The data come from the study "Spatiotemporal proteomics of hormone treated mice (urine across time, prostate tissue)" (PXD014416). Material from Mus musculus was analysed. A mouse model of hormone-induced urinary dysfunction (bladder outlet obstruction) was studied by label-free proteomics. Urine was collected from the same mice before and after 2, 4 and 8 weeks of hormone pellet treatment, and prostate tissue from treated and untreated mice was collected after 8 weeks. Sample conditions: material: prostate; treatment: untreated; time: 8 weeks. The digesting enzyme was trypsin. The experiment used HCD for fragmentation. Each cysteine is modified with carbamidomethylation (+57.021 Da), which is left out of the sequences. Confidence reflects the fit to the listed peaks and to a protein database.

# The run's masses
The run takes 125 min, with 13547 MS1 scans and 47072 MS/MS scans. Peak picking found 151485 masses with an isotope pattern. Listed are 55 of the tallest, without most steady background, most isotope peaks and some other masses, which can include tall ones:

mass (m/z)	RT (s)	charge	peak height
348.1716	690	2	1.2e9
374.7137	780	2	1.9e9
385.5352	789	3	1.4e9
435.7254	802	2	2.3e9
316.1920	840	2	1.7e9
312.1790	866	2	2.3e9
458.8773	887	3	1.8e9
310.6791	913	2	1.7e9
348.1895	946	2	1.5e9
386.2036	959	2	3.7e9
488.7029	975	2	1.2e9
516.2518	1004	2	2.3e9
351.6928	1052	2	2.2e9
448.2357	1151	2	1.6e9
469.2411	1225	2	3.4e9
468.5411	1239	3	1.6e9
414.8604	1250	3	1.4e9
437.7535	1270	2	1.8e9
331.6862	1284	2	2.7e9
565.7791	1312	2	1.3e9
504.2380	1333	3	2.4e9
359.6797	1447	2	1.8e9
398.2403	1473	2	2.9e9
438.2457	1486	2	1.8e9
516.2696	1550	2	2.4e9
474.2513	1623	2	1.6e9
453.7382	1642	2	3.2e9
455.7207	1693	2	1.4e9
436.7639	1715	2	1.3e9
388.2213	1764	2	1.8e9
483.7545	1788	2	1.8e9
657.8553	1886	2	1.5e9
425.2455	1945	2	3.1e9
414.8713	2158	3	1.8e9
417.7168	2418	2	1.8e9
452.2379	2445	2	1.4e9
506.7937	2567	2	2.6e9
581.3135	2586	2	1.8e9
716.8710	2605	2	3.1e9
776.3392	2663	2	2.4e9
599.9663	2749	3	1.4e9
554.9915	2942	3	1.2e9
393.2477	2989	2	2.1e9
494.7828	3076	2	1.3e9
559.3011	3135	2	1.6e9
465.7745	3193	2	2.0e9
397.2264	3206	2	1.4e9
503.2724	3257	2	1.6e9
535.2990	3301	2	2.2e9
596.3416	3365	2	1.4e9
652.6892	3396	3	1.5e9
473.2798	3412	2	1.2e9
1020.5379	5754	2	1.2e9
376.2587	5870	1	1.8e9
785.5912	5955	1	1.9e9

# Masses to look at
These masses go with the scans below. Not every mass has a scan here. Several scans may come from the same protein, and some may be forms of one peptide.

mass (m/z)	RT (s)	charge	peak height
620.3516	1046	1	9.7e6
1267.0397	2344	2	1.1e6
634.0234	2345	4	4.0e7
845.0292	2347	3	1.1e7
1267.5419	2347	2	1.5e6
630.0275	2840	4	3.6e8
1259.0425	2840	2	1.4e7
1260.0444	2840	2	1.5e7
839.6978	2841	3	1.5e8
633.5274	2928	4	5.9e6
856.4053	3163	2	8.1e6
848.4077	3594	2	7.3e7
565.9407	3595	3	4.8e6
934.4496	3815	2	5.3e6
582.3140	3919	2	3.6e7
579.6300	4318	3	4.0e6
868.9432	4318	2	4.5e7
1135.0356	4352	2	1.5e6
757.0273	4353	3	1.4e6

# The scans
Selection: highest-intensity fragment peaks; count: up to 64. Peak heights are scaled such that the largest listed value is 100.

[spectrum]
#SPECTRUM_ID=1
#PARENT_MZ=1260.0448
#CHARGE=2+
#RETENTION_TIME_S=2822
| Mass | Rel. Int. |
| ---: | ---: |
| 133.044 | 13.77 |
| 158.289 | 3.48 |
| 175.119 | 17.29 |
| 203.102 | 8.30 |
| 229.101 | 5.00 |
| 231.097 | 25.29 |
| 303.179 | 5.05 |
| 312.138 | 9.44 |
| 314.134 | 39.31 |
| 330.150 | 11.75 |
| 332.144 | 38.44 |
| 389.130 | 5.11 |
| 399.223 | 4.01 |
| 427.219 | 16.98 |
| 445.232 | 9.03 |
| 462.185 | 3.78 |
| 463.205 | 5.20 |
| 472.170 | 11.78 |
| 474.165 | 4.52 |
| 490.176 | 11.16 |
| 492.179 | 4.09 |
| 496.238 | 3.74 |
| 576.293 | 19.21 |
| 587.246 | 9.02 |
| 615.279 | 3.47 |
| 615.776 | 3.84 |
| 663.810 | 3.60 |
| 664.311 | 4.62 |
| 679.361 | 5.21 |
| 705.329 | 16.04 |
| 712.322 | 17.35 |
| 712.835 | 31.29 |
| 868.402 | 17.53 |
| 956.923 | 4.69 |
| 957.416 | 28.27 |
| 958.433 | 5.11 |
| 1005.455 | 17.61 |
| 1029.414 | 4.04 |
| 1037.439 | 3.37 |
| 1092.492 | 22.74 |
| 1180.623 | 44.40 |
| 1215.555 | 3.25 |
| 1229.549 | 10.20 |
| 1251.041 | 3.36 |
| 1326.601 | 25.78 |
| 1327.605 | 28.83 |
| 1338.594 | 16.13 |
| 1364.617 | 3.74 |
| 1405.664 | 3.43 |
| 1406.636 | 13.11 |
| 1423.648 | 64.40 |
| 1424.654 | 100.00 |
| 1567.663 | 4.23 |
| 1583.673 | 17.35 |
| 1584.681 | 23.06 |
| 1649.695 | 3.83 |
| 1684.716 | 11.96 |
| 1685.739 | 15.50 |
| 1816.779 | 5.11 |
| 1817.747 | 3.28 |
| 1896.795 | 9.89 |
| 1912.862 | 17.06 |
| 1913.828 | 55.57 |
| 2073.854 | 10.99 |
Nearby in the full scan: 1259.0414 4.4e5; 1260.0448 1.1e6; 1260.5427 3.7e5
Interpretation: TETLCPMTCPPHSHYELCQR as its M+2 isotope (0.99)
Fragment ions: 133.044: imm(C(cam)), 175.119: y1, 203.102: a2, 229.101: internal PM, 231.097: b2, 303.179: y2, 312.138: internal PMT-H2O, 314.134: b3-H2O, 330.150: internal PMT, 332.144: b3, 389.130: internal CPM, 427.219: b4-H2O, 445.232: b4, 463.205: y3, 490.176: internal CPMT, 576.293: y4, 587.246: b5-H2O, 663.810: y10 2+, 664.311: y10 2+ M+1, 705.329: y5, 712.322: y11 2+, 868.402: y6, 956.923: y15 2+, 957.416: y15 2+ M+1, 1005.455: y7, 1092.492: y8, 1229.549: y9, 1326.601: y10, 1327.605: y10 M+1, 1405.664: y11-H2O, 1406.636: y11-NH3, 1423.648: y11, 1424.654: y11 M+1, 1583.673: y12, 1584.681: y12 M+1, 1649.695: b14, 1684.716: y13, 1912.862: y15

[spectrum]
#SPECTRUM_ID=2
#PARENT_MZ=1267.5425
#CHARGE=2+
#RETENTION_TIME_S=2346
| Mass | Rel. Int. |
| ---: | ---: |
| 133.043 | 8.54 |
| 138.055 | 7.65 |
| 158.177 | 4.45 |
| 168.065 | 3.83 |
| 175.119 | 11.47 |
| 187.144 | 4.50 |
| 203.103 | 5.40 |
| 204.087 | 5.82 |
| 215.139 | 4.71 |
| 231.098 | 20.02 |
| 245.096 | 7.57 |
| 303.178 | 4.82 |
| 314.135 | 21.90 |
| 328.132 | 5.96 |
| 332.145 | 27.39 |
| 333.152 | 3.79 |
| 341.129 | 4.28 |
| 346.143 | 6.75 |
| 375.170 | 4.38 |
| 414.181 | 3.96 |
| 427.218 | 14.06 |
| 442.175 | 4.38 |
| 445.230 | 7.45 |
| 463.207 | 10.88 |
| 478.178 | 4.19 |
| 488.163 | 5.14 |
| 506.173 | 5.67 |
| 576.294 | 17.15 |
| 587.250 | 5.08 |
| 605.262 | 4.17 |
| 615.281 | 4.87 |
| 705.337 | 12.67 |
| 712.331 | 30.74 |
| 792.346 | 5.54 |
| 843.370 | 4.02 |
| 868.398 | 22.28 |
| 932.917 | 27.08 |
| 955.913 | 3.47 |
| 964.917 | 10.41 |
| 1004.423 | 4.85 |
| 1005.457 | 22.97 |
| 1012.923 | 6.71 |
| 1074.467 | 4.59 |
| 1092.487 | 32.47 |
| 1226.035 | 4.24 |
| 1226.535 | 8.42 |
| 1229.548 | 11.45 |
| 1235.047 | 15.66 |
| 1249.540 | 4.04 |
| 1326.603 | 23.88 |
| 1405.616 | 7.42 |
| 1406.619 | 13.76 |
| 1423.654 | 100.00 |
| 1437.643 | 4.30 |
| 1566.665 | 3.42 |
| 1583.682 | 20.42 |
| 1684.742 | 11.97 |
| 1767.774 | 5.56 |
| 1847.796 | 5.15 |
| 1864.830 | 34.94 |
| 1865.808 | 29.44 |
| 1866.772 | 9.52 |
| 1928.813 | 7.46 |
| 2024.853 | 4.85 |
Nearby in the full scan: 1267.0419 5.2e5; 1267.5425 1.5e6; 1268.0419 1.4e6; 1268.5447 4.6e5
Interpretation: TETLCPM[+15.9949]TCPPHSHYELCQR as its M+1 isotope (0.55); or TETLCP[+15.9949]MTCPPHSHYELCQR as its M+1 isotope (0.40)
Same sequence; the site is what is uncertain.
Fragment ions, taking the likeliest candidate: 133.043: imm(C(cam)), 175.119: y1, 187.144: internal TL-CO, 203.103: a2, 215.139: internal TL, 231.098: b2, 245.096: internal PM[+15.9949], 303.178: y2, 314.135: b3-H2O, 328.132: internal PM[+15.9949]T-H2O, 332.145: b3, 346.143: internal PM[+15.9949]T, 375.170: internal TLC, 427.218: b4-H2O, 445.230: b4, 463.207: y3, 506.173: internal CPM[+15.9949]T, 576.294: y4, 587.250: b5-H2O, 605.262: b5, 705.337: y5, 712.331: y11 2+, 792.346: y12 2+, 868.398: y6, 932.917: y15-CH4SO 2+, 955.913: y15-H2O 2+, 964.917: y15 2+, 1005.457: y7, 1092.487: y8, 1229.548: y9, 1235.047: parent-CH4SO 2+, 1326.603: y10, 1406.619: y11-NH3, 1423.654: y11, 1566.665: y12-NH3, 1583.682: y12, 1684.742: y13, 1767.774: y14-CH4SO, 1864.830: y15-CH4SO, 1928.813: y15, 2024.853: y16-CH4SO

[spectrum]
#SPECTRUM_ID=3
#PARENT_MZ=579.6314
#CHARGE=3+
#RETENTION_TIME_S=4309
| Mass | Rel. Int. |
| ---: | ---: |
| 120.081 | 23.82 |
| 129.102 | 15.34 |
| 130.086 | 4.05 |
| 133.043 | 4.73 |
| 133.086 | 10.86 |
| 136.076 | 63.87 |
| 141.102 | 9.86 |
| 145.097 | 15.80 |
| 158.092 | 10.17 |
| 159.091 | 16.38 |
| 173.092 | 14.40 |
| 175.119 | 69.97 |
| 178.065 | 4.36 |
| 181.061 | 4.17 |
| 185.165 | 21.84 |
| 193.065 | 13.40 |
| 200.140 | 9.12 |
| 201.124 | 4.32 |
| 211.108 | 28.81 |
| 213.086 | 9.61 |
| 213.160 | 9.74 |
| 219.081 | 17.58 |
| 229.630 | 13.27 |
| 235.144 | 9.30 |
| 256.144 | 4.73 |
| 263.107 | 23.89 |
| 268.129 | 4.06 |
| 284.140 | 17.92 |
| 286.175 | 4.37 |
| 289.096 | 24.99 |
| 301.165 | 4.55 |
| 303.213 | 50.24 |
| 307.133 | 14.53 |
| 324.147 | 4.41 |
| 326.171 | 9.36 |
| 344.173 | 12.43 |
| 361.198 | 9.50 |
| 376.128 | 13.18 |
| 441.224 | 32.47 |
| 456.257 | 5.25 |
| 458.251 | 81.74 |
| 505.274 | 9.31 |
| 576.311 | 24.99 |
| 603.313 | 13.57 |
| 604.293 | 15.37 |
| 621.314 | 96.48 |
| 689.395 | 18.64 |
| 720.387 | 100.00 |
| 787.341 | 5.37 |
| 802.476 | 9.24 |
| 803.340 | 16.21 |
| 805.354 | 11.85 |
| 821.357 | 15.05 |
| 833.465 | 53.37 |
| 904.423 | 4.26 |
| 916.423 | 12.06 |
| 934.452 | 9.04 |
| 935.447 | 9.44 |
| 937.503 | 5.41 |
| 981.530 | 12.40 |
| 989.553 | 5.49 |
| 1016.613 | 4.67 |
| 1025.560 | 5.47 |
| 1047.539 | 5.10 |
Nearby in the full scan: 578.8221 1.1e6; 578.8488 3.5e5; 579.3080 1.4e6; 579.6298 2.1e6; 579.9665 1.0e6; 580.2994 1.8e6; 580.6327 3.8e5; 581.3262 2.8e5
Interpretation: TAICQSSGVIVYPWR (0.99)
Fragment ions: 133.043: imm(C(cam)), 136.076: imm(Y), 145.097: a2, 158.092: y1-NH3, 159.091: imm(W), 173.092: b2, 175.119: y1, 185.165: internal VI-CO, 213.160: internal VI, 229.630: y3 2+, 256.144: internal PW-CO, 284.140: internal PW, 286.175: b3, 289.096: internal CQ, 344.173: y2-NH3, 361.198: y2, 376.128: internal CQS, 441.224: y3-NH3, 458.251: y3, 604.293: y4-NH3, 621.314: y4, 720.387: y5, 787.341: b8-H2O, 805.354: b8, 833.465: y6, 904.423: b9, 989.553: y8

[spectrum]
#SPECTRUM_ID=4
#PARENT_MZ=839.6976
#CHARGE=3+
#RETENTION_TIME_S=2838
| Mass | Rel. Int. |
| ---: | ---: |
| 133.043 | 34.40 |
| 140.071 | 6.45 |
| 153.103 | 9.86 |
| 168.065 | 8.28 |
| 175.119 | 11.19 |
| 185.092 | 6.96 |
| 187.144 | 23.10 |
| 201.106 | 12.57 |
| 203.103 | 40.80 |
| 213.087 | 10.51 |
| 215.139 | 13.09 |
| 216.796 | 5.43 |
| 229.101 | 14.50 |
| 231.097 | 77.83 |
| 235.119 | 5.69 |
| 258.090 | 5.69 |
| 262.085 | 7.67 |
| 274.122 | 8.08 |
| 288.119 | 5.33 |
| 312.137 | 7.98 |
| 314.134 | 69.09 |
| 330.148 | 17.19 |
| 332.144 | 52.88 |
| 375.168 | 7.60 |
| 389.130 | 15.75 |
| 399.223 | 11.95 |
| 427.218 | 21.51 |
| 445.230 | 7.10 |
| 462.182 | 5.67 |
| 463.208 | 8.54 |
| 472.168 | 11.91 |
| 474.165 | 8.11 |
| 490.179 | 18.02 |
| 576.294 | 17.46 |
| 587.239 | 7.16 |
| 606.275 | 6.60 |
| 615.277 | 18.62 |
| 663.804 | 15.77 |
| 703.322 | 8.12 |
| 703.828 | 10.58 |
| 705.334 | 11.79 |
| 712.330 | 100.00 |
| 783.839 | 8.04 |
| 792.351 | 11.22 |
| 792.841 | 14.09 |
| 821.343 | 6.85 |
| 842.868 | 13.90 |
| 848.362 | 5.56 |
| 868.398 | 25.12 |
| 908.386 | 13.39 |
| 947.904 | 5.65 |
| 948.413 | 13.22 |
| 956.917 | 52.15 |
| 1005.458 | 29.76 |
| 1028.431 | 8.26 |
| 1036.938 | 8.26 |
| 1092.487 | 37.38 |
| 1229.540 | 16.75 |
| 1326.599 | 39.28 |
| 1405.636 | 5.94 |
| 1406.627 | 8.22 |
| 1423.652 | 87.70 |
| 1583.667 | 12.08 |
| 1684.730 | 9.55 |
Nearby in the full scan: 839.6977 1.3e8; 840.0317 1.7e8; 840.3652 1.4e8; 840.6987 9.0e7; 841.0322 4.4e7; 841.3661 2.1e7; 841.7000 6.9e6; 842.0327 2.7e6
Interpretation: TETLCPMTCPPHSHYELCQR (0.99)
Fragment ions: 133.043: imm(C(cam)), 175.119: y1, 187.144: internal TL-CO, 201.106: internal PM-CO, 203.103: a2, 213.087: b2-H2O, 215.139: internal TL, 229.101: internal PM, 231.097: b2, 235.119: internal PH, 258.090: internal CP, 262.085: internal TC, 274.122: internal LC, 312.137: internal PMT-H2O, 314.134: b3-H2O, 330.148: internal PMT, 332.144: b3, 375.168: internal TLC, 389.130: internal CPM, 427.218: b4-H2O, 445.230: b4, 463.208: y3, 490.179: internal CPMT, 576.294: y4, 606.275: y9-H2O 2+, 615.277: y9 2+, 663.804: y10 2+, 703.322: y11-H2O 2+, 703.828: y11-H2O 2+ M+1, 705.334: y5, 712.330: y11 2+, 783.839: y12-NH3 2+, 792.351: y12 2+, 842.868: y13 2+, 868.398: y6, 908.386: y14 2+, 947.904: y15-H2O 2+, 956.917: y15 2+, 1005.458: y7, 1036.938: y16 2+, 1092.487: y8, 1229.540: y9, 1326.599: y10, 1405.636: y11-H2O, 1406.627: y11-NH3, 1423.652: y11, 1684.730: y13

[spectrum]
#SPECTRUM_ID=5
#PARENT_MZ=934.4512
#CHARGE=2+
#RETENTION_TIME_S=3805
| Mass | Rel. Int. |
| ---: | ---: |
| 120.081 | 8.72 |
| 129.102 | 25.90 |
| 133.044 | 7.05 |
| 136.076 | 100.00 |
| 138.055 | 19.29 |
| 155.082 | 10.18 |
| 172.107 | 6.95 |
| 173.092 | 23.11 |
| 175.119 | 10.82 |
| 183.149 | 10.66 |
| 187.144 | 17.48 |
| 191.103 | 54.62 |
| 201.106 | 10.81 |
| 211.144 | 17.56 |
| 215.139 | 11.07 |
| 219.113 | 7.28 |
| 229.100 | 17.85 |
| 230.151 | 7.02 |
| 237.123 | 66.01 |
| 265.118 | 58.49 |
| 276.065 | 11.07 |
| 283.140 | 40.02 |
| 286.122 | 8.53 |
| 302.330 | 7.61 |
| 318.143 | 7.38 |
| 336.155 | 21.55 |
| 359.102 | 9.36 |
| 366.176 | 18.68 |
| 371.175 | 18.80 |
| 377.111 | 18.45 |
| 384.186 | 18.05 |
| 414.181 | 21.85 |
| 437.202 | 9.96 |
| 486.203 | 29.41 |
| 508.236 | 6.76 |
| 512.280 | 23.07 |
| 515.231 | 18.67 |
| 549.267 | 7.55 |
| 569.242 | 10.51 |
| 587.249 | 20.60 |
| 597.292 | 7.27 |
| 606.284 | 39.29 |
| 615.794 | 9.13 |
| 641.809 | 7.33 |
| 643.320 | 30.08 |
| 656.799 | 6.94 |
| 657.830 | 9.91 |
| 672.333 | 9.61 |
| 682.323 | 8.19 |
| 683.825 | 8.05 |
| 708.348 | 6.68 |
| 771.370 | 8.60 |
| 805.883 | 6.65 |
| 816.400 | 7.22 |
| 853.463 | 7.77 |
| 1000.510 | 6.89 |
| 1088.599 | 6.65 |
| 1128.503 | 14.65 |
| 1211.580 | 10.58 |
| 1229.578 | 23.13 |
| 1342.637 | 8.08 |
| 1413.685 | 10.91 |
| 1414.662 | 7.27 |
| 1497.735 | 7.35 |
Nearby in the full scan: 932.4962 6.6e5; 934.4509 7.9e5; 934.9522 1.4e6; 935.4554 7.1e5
Interpretation: MPGQTKPLCDTLATYTA (0.99)
Fragment ions: 133.044: imm(C(cam)), 136.076: imm(Y), 155.082: internal PG, 173.092: y2-H2O, 183.149: internal PL-CO, 187.144: internal TL-CO, 191.103: y2, 201.106: a2, 211.144: internal PL, 215.139: internal TL, 229.100: b2, 230.151: internal TK, 237.123: internal TY-CO, 265.118: internal TY, 276.065: internal CD, 283.140: internal PGQ, 286.122: b3, 336.155: y3-H2O, 359.102: internal CDT-H2O, 371.175: internal PLC, 377.111: internal CDT, 384.186: internal PGQT, 414.181: b4, 437.202: y4-H2O, 486.203: internal PLCD, 508.236: y5-H2O, 512.280: internal PGQTK, 515.231: b5, 587.249: internal PLCDT, 606.284: b11-H2O 2+, 643.320: b6, 853.463: b8, 1128.503: b10, 1229.578: b11, 1342.637: b12, 1413.685: b13, 1497.735: b14-NH3

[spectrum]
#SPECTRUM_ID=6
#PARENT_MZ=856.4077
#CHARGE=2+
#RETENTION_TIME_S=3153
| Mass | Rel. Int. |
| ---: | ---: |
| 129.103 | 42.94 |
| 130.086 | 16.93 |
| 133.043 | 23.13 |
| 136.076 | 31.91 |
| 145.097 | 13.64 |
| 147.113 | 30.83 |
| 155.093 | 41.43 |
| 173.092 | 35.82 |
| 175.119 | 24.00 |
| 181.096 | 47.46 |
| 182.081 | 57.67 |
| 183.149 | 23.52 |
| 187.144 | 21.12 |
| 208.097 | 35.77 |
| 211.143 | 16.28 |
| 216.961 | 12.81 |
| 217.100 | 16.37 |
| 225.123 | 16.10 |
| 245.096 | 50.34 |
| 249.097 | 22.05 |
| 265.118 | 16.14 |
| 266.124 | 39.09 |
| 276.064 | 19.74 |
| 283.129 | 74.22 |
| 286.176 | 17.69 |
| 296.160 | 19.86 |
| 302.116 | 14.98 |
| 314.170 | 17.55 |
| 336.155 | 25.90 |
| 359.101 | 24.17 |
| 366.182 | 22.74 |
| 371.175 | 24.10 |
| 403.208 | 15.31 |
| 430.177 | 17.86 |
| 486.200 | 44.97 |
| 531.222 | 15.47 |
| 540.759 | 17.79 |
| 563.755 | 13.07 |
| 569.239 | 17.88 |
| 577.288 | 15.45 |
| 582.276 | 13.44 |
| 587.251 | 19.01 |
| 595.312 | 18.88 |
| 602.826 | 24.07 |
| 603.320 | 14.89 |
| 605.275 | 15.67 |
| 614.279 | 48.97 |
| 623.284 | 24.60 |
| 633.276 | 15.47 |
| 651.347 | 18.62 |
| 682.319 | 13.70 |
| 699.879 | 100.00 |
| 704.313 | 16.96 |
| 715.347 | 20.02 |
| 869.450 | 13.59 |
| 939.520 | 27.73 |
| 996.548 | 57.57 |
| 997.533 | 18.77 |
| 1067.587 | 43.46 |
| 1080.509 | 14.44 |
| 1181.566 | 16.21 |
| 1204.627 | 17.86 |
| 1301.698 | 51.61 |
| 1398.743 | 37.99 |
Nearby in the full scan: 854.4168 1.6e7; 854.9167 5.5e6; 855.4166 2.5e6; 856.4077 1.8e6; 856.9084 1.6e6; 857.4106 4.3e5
Interpretation: MP[+15.9949]GQTKPLCDTLATY (0.75); or M[+15.9949]PGQTKPLCDTLATY (0.25)
Same sequence; the site is what is uncertain.
Fragment ions, taking the likeliest candidate: 133.043: imm(C(cam)), 136.076: imm(Y), 182.081: y1, 217.100: a2, 245.096: b2, 265.118: y2-H2O, 283.129: y2, 286.176: internal TLA, 302.116: b3, 336.155: y3-H2O, 371.175: internal PLC, 430.177: b4, 486.200: internal PLCD, 531.222: b5, 563.755: b10-H2O 2+, 587.251: internal PLCDT, 614.279: b11-H2O 2+, 623.284: b11 2+, 715.347: b13 2+, 869.450: b8, 1181.566: y10

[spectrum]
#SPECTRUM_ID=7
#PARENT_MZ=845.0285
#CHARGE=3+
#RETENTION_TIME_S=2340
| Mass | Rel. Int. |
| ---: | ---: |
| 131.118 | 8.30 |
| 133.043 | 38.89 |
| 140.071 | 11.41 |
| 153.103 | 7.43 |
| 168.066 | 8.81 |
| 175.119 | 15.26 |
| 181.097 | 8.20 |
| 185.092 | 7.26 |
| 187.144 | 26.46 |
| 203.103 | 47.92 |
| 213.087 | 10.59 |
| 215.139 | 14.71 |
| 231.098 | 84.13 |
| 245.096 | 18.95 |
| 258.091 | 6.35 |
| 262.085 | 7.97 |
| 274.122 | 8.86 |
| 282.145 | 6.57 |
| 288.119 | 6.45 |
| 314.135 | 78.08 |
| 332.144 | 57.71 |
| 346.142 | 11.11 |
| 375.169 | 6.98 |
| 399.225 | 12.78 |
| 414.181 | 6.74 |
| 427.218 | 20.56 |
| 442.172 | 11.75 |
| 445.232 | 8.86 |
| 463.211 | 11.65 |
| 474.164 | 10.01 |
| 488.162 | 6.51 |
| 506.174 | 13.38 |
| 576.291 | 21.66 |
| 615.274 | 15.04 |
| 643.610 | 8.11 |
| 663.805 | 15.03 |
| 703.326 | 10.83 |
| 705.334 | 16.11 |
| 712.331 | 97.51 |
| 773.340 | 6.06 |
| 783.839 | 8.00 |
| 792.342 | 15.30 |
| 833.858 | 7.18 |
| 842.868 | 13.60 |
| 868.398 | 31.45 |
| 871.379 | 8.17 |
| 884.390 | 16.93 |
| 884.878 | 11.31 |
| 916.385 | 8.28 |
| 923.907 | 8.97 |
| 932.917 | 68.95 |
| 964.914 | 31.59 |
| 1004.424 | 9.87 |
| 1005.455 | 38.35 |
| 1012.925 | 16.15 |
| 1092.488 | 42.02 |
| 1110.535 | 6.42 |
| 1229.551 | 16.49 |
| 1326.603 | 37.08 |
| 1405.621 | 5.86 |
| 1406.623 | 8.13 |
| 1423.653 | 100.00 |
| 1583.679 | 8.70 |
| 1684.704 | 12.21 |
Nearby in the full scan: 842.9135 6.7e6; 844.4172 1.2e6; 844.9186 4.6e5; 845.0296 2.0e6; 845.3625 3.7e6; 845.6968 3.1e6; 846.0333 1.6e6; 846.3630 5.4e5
Against scan 4, this peptide measures about 15.99 Da heavier. Shared peaks include scan 4's y9, y9 2+, y10, y10 2+, y11, y11 2+, y12 2+ and y13 2+. Shifted by that mass, divided by the ion's charge: that scan's y14 2+ to 916.385, y15 2+ to 964.914.
Interpretation: TETLCPM[+15.9949]TCPPHSHYELCQR (0.99)
Fragment ions: 133.043: imm(C(cam)), 175.119: y1, 187.144: internal TL-CO, 203.103: a2, 213.087: b2-H2O, 215.139: internal TL, 231.098: b2, 245.096: internal PM[+15.9949], 258.091: internal CP, 262.085: internal TC, 274.122: internal LC, 314.135: b3-H2O, 332.144: b3, 346.142: internal PM[+15.9949]T, 375.169: internal TLC, 427.218: b4-H2O, 445.232: b4, 463.211: y3, 506.174: internal CPM[+15.9949]T, 576.291: y4, 615.274: y9 2+, 663.805: y10 2+, 703.326: y11-H2O 2+, 705.334: y5, 712.331: y11 2+, 783.839: y12-NH3 2+, 792.342: y12 2+, 833.858: y13-H2O 2+, 842.868: y13 2+, 868.398: y6, 884.390: y14-CH4SO 2+, 916.385: y14 2+, 932.917: y15-CH4SO 2+, 964.914: y15 2+, 1005.455: y7, 1092.488: y8, 1229.551: y9, 1326.603: y10, 1406.623: y11-NH3, 1423.653: y11, 1583.679: y12

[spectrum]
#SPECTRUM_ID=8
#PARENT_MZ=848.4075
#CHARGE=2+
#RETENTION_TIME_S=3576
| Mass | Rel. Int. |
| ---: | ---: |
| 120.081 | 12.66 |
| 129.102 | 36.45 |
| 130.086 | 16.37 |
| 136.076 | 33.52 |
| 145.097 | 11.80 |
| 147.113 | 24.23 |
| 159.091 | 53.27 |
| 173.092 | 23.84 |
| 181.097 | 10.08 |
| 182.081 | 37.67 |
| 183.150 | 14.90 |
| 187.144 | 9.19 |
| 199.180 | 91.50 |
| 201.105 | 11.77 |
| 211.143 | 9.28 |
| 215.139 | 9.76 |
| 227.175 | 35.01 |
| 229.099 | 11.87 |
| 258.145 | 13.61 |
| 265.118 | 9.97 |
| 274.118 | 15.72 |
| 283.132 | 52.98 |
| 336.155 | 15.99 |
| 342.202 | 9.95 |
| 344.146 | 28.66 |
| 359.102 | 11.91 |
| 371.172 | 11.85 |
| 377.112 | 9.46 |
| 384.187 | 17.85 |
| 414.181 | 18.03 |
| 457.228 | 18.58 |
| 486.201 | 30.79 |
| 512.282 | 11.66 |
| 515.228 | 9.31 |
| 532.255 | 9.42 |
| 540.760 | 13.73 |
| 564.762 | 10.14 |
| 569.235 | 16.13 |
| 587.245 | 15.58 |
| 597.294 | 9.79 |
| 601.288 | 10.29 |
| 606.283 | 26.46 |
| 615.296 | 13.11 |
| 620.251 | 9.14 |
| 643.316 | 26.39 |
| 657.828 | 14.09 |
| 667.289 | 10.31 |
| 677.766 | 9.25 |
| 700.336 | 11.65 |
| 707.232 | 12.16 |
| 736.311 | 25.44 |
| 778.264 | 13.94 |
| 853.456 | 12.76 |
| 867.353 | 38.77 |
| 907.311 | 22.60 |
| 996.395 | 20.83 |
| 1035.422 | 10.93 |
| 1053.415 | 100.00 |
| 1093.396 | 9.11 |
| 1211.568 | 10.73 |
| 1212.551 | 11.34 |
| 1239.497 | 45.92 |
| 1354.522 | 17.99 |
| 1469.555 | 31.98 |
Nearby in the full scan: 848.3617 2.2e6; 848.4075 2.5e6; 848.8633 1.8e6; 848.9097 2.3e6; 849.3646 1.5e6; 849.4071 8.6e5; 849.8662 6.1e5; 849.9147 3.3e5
Compared with scan 5, the neutral mass is about 172.09 Da lighter. Shared peaks include that scan's b2, b4, b5, b6 and b8.
Interpretation: MPGQTKPLCDTLATY (0.99)
Fragment ions: 136.076: imm(Y), 182.081: y1, 201.105: a2, 229.099: b2, 265.118: y2-H2O, 283.132: y2, 336.155: y3-H2O, 359.102: internal CDT-H2O, 371.172: internal PLC, 377.112: internal CDT, 384.187: internal PGQT, 414.181: b4, 486.201: internal PLCD, 512.282: internal PGQTK, 515.228: b5, 564.762: b10 2+, 587.245: internal PLCDT, 606.283: b11-H2O 2+, 615.296: b11 2+, 643.316: b6, 700.336: internal PLCDTL, 853.456: b8, 1211.568: b11-H2O, 1212.551: b11-NH3

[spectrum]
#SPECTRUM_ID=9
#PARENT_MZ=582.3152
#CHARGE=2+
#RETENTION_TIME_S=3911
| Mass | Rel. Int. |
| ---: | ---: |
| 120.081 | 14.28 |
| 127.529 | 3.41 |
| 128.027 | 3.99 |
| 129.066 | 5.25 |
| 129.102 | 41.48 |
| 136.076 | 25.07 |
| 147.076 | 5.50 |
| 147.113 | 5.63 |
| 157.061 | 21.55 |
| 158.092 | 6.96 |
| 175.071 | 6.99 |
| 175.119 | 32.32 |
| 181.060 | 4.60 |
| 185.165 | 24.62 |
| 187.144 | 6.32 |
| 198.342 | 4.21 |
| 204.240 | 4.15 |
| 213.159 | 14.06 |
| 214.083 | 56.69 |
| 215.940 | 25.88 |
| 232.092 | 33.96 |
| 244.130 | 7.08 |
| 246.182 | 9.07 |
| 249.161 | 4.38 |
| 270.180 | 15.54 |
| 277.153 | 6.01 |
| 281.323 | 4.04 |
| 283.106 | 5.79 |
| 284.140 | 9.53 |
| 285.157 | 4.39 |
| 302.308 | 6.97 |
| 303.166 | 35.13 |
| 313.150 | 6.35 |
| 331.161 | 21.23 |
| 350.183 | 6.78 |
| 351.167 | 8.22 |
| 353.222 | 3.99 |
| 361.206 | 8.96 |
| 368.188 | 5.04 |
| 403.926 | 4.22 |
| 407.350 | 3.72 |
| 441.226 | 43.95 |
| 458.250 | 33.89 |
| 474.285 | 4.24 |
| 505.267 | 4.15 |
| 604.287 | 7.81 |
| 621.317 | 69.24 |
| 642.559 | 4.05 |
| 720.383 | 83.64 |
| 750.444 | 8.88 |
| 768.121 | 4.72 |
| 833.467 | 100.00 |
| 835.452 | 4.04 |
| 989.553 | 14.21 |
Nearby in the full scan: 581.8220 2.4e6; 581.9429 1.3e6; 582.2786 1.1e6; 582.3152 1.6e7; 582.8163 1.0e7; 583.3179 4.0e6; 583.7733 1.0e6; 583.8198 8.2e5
Compared with scan 3, the neutral mass is about 573.26 Da lighter. Recurring here: that scan's y1, y3, y4, y5, y6 and y8. Shifted by that mass: that scan's b8 to 232.092 (b3 here), b9 to 331.161 (b4 here).
Interpretation: SSGVIVYPWR (0.99)
Fragment ions: 136.076: imm(Y), 147.076: a2, 157.061: b2-H2O, 158.092: y1-NH3, 175.071: b2, 175.119: y1, 185.165: internal VI-CO, 213.159: internal VI, 214.083: b3-H2O, 232.092: b3, 244.130: internal SGV, 270.180: internal GVI, 284.140: internal PW, 303.166: a4, 313.150: b4-H2O, 331.161: b4, 441.226: y3-NH3, 458.250: y3, 604.287: y4-NH3, 621.317: y4, 720.383: y5, 833.467: y6, 989.553: y8

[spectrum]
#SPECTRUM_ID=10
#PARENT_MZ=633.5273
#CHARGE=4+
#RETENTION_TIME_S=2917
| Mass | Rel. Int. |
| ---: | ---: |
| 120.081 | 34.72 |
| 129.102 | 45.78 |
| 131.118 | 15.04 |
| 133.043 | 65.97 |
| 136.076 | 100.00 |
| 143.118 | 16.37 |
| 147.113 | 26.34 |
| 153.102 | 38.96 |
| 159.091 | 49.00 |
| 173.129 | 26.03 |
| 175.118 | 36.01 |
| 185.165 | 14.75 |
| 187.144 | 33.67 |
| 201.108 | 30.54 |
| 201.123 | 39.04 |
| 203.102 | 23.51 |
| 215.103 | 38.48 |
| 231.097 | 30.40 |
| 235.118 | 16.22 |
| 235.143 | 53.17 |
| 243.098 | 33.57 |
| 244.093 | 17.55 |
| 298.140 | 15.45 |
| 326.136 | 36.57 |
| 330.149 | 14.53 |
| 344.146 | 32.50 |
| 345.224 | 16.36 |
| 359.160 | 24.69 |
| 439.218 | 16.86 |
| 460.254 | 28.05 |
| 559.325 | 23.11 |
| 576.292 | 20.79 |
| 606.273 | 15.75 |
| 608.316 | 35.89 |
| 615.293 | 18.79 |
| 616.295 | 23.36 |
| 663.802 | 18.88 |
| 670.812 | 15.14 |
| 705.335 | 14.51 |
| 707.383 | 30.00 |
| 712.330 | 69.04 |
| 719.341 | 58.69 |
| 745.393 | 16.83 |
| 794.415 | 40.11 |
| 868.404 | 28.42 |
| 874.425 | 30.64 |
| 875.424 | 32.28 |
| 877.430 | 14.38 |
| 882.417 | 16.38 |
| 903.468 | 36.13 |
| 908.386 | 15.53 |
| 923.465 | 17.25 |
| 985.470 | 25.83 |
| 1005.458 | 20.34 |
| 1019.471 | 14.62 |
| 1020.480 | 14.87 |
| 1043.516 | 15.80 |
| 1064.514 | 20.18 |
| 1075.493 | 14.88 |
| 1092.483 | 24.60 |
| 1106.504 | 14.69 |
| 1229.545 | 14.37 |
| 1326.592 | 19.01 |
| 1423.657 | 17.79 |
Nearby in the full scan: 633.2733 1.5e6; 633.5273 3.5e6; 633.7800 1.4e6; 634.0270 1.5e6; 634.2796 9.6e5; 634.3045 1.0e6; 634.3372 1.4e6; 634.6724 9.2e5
Interpretation: no peptide assigned

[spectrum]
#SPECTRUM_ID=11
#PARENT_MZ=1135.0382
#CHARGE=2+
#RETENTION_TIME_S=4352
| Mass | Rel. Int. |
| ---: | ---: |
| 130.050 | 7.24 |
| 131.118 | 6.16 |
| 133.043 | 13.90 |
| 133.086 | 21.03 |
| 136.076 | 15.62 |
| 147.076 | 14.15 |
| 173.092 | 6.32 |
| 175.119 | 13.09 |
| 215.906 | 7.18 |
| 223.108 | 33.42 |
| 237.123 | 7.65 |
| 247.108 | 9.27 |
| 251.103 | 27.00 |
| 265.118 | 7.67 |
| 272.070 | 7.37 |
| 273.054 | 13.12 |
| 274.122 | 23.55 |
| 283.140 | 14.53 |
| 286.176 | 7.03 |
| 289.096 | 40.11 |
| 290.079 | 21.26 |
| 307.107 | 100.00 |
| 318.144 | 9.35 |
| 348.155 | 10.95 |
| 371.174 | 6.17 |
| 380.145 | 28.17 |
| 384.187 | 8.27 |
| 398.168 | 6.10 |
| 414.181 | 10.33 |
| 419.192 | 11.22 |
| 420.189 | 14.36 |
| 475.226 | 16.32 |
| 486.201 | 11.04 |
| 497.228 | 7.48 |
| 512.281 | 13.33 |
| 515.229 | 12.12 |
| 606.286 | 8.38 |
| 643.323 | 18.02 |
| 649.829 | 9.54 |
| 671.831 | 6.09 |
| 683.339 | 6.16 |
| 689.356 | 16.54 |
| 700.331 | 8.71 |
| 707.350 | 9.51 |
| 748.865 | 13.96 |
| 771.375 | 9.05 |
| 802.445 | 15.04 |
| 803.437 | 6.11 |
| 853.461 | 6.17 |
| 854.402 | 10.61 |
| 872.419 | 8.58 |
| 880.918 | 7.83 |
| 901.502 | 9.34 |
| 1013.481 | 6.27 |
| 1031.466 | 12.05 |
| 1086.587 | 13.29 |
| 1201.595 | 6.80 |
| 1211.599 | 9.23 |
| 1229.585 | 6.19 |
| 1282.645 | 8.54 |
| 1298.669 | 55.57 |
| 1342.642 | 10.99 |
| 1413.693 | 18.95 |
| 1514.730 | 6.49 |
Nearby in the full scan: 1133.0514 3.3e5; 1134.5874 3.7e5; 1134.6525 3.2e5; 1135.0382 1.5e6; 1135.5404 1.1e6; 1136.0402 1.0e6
Relative to scan 5, the neutral mass is about 401.17 Da heavier. Shared peaks include scan 5's b4, b5, b6, b8, b11, b12 and b13.
Interpretation: MPGQTKPLCDTLATYTAICQ (0.99)
Fragment ions: 130.050: y1-NH3, 133.043: imm(C(cam)), 136.076: imm(Y), 147.076: y1, 283.140: internal PGQ, 286.176: internal TLA, 289.096: y2-H2O, 290.079: y2-NH3, 307.107: y2, 371.174: internal PLC, 384.187: internal PGQT, 414.181: b4, 420.189: y3, 486.201: internal PLCD, 512.281: internal PGQTK, 515.229: b5, 606.286: b11-H2O 2+, 643.323: b6, 671.831: b12 2+, 700.331: internal PLCDTL, 707.350: b13 2+, 748.865: b14-H2O 2+, 853.461: b8, 880.918: b16-H2O 2+, 1013.481: b9, 1229.585: b11, 1342.642: b12, 1413.693: b13, 1514.730: b14

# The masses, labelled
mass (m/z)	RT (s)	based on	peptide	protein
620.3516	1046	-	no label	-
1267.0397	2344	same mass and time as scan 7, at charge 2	TETLCPM[+15.9949]TCPPHSHYELCQR	Fcgbpl1
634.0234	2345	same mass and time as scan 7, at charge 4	TETLCPM[+15.9949]TCPPHSHYELCQR	Fcgbpl1
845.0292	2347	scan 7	TETLCPM[+15.9949]TCPPHSHYELCQR	Fcgbpl1
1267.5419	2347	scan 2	TETLCPM[+15.9949]TCPPHSHYELCQR as its M+1 isotope (site uncertain)	Fcgbpl1
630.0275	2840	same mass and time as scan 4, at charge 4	TETLCPMTCPPHSHYELCQR	Fcgbpl1
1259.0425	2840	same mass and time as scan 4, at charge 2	TETLCPMTCPPHSHYELCQR	Fcgbpl1
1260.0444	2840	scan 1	TETLCPMTCPPHSHYELCQR as its M+2 isotope	Fcgbpl1
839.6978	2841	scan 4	TETLCPMTCPPHSHYELCQR	Fcgbpl1
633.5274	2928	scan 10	no label	-
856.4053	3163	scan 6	MP[+15.9949]GQTKPLCDTLATY (site uncertain)	Fcgbpl1
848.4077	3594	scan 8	MPGQTKPLCDTLATY	Fcgbpl1
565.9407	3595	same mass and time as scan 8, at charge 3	MPGQTKPLCDTLATY	Fcgbpl1
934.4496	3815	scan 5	MPGQTKPLCDTLATYTA	Fcgbpl1
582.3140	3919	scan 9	SSGVIVYPWR	Fcgbpl1
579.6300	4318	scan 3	TAICQSSGVIVYPWR	Fcgbpl1
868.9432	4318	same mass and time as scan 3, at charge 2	TAICQSSGVIVYPWR	Fcgbpl1
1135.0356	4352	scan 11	MPGQTKPLCDTLATYTAICQ	Fcgbpl1
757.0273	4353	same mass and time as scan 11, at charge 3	MPGQTKPLCDTLATYTAICQ	Fcgbpl1

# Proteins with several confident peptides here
- Scans 1, 2, 3, 4, 5, 6, 7, 8, 9 and 11: 6 peptides of Mucin-2 (Fcgbpl1, E9PVG8). These scans cover residues 680-729 of its 2581 residues.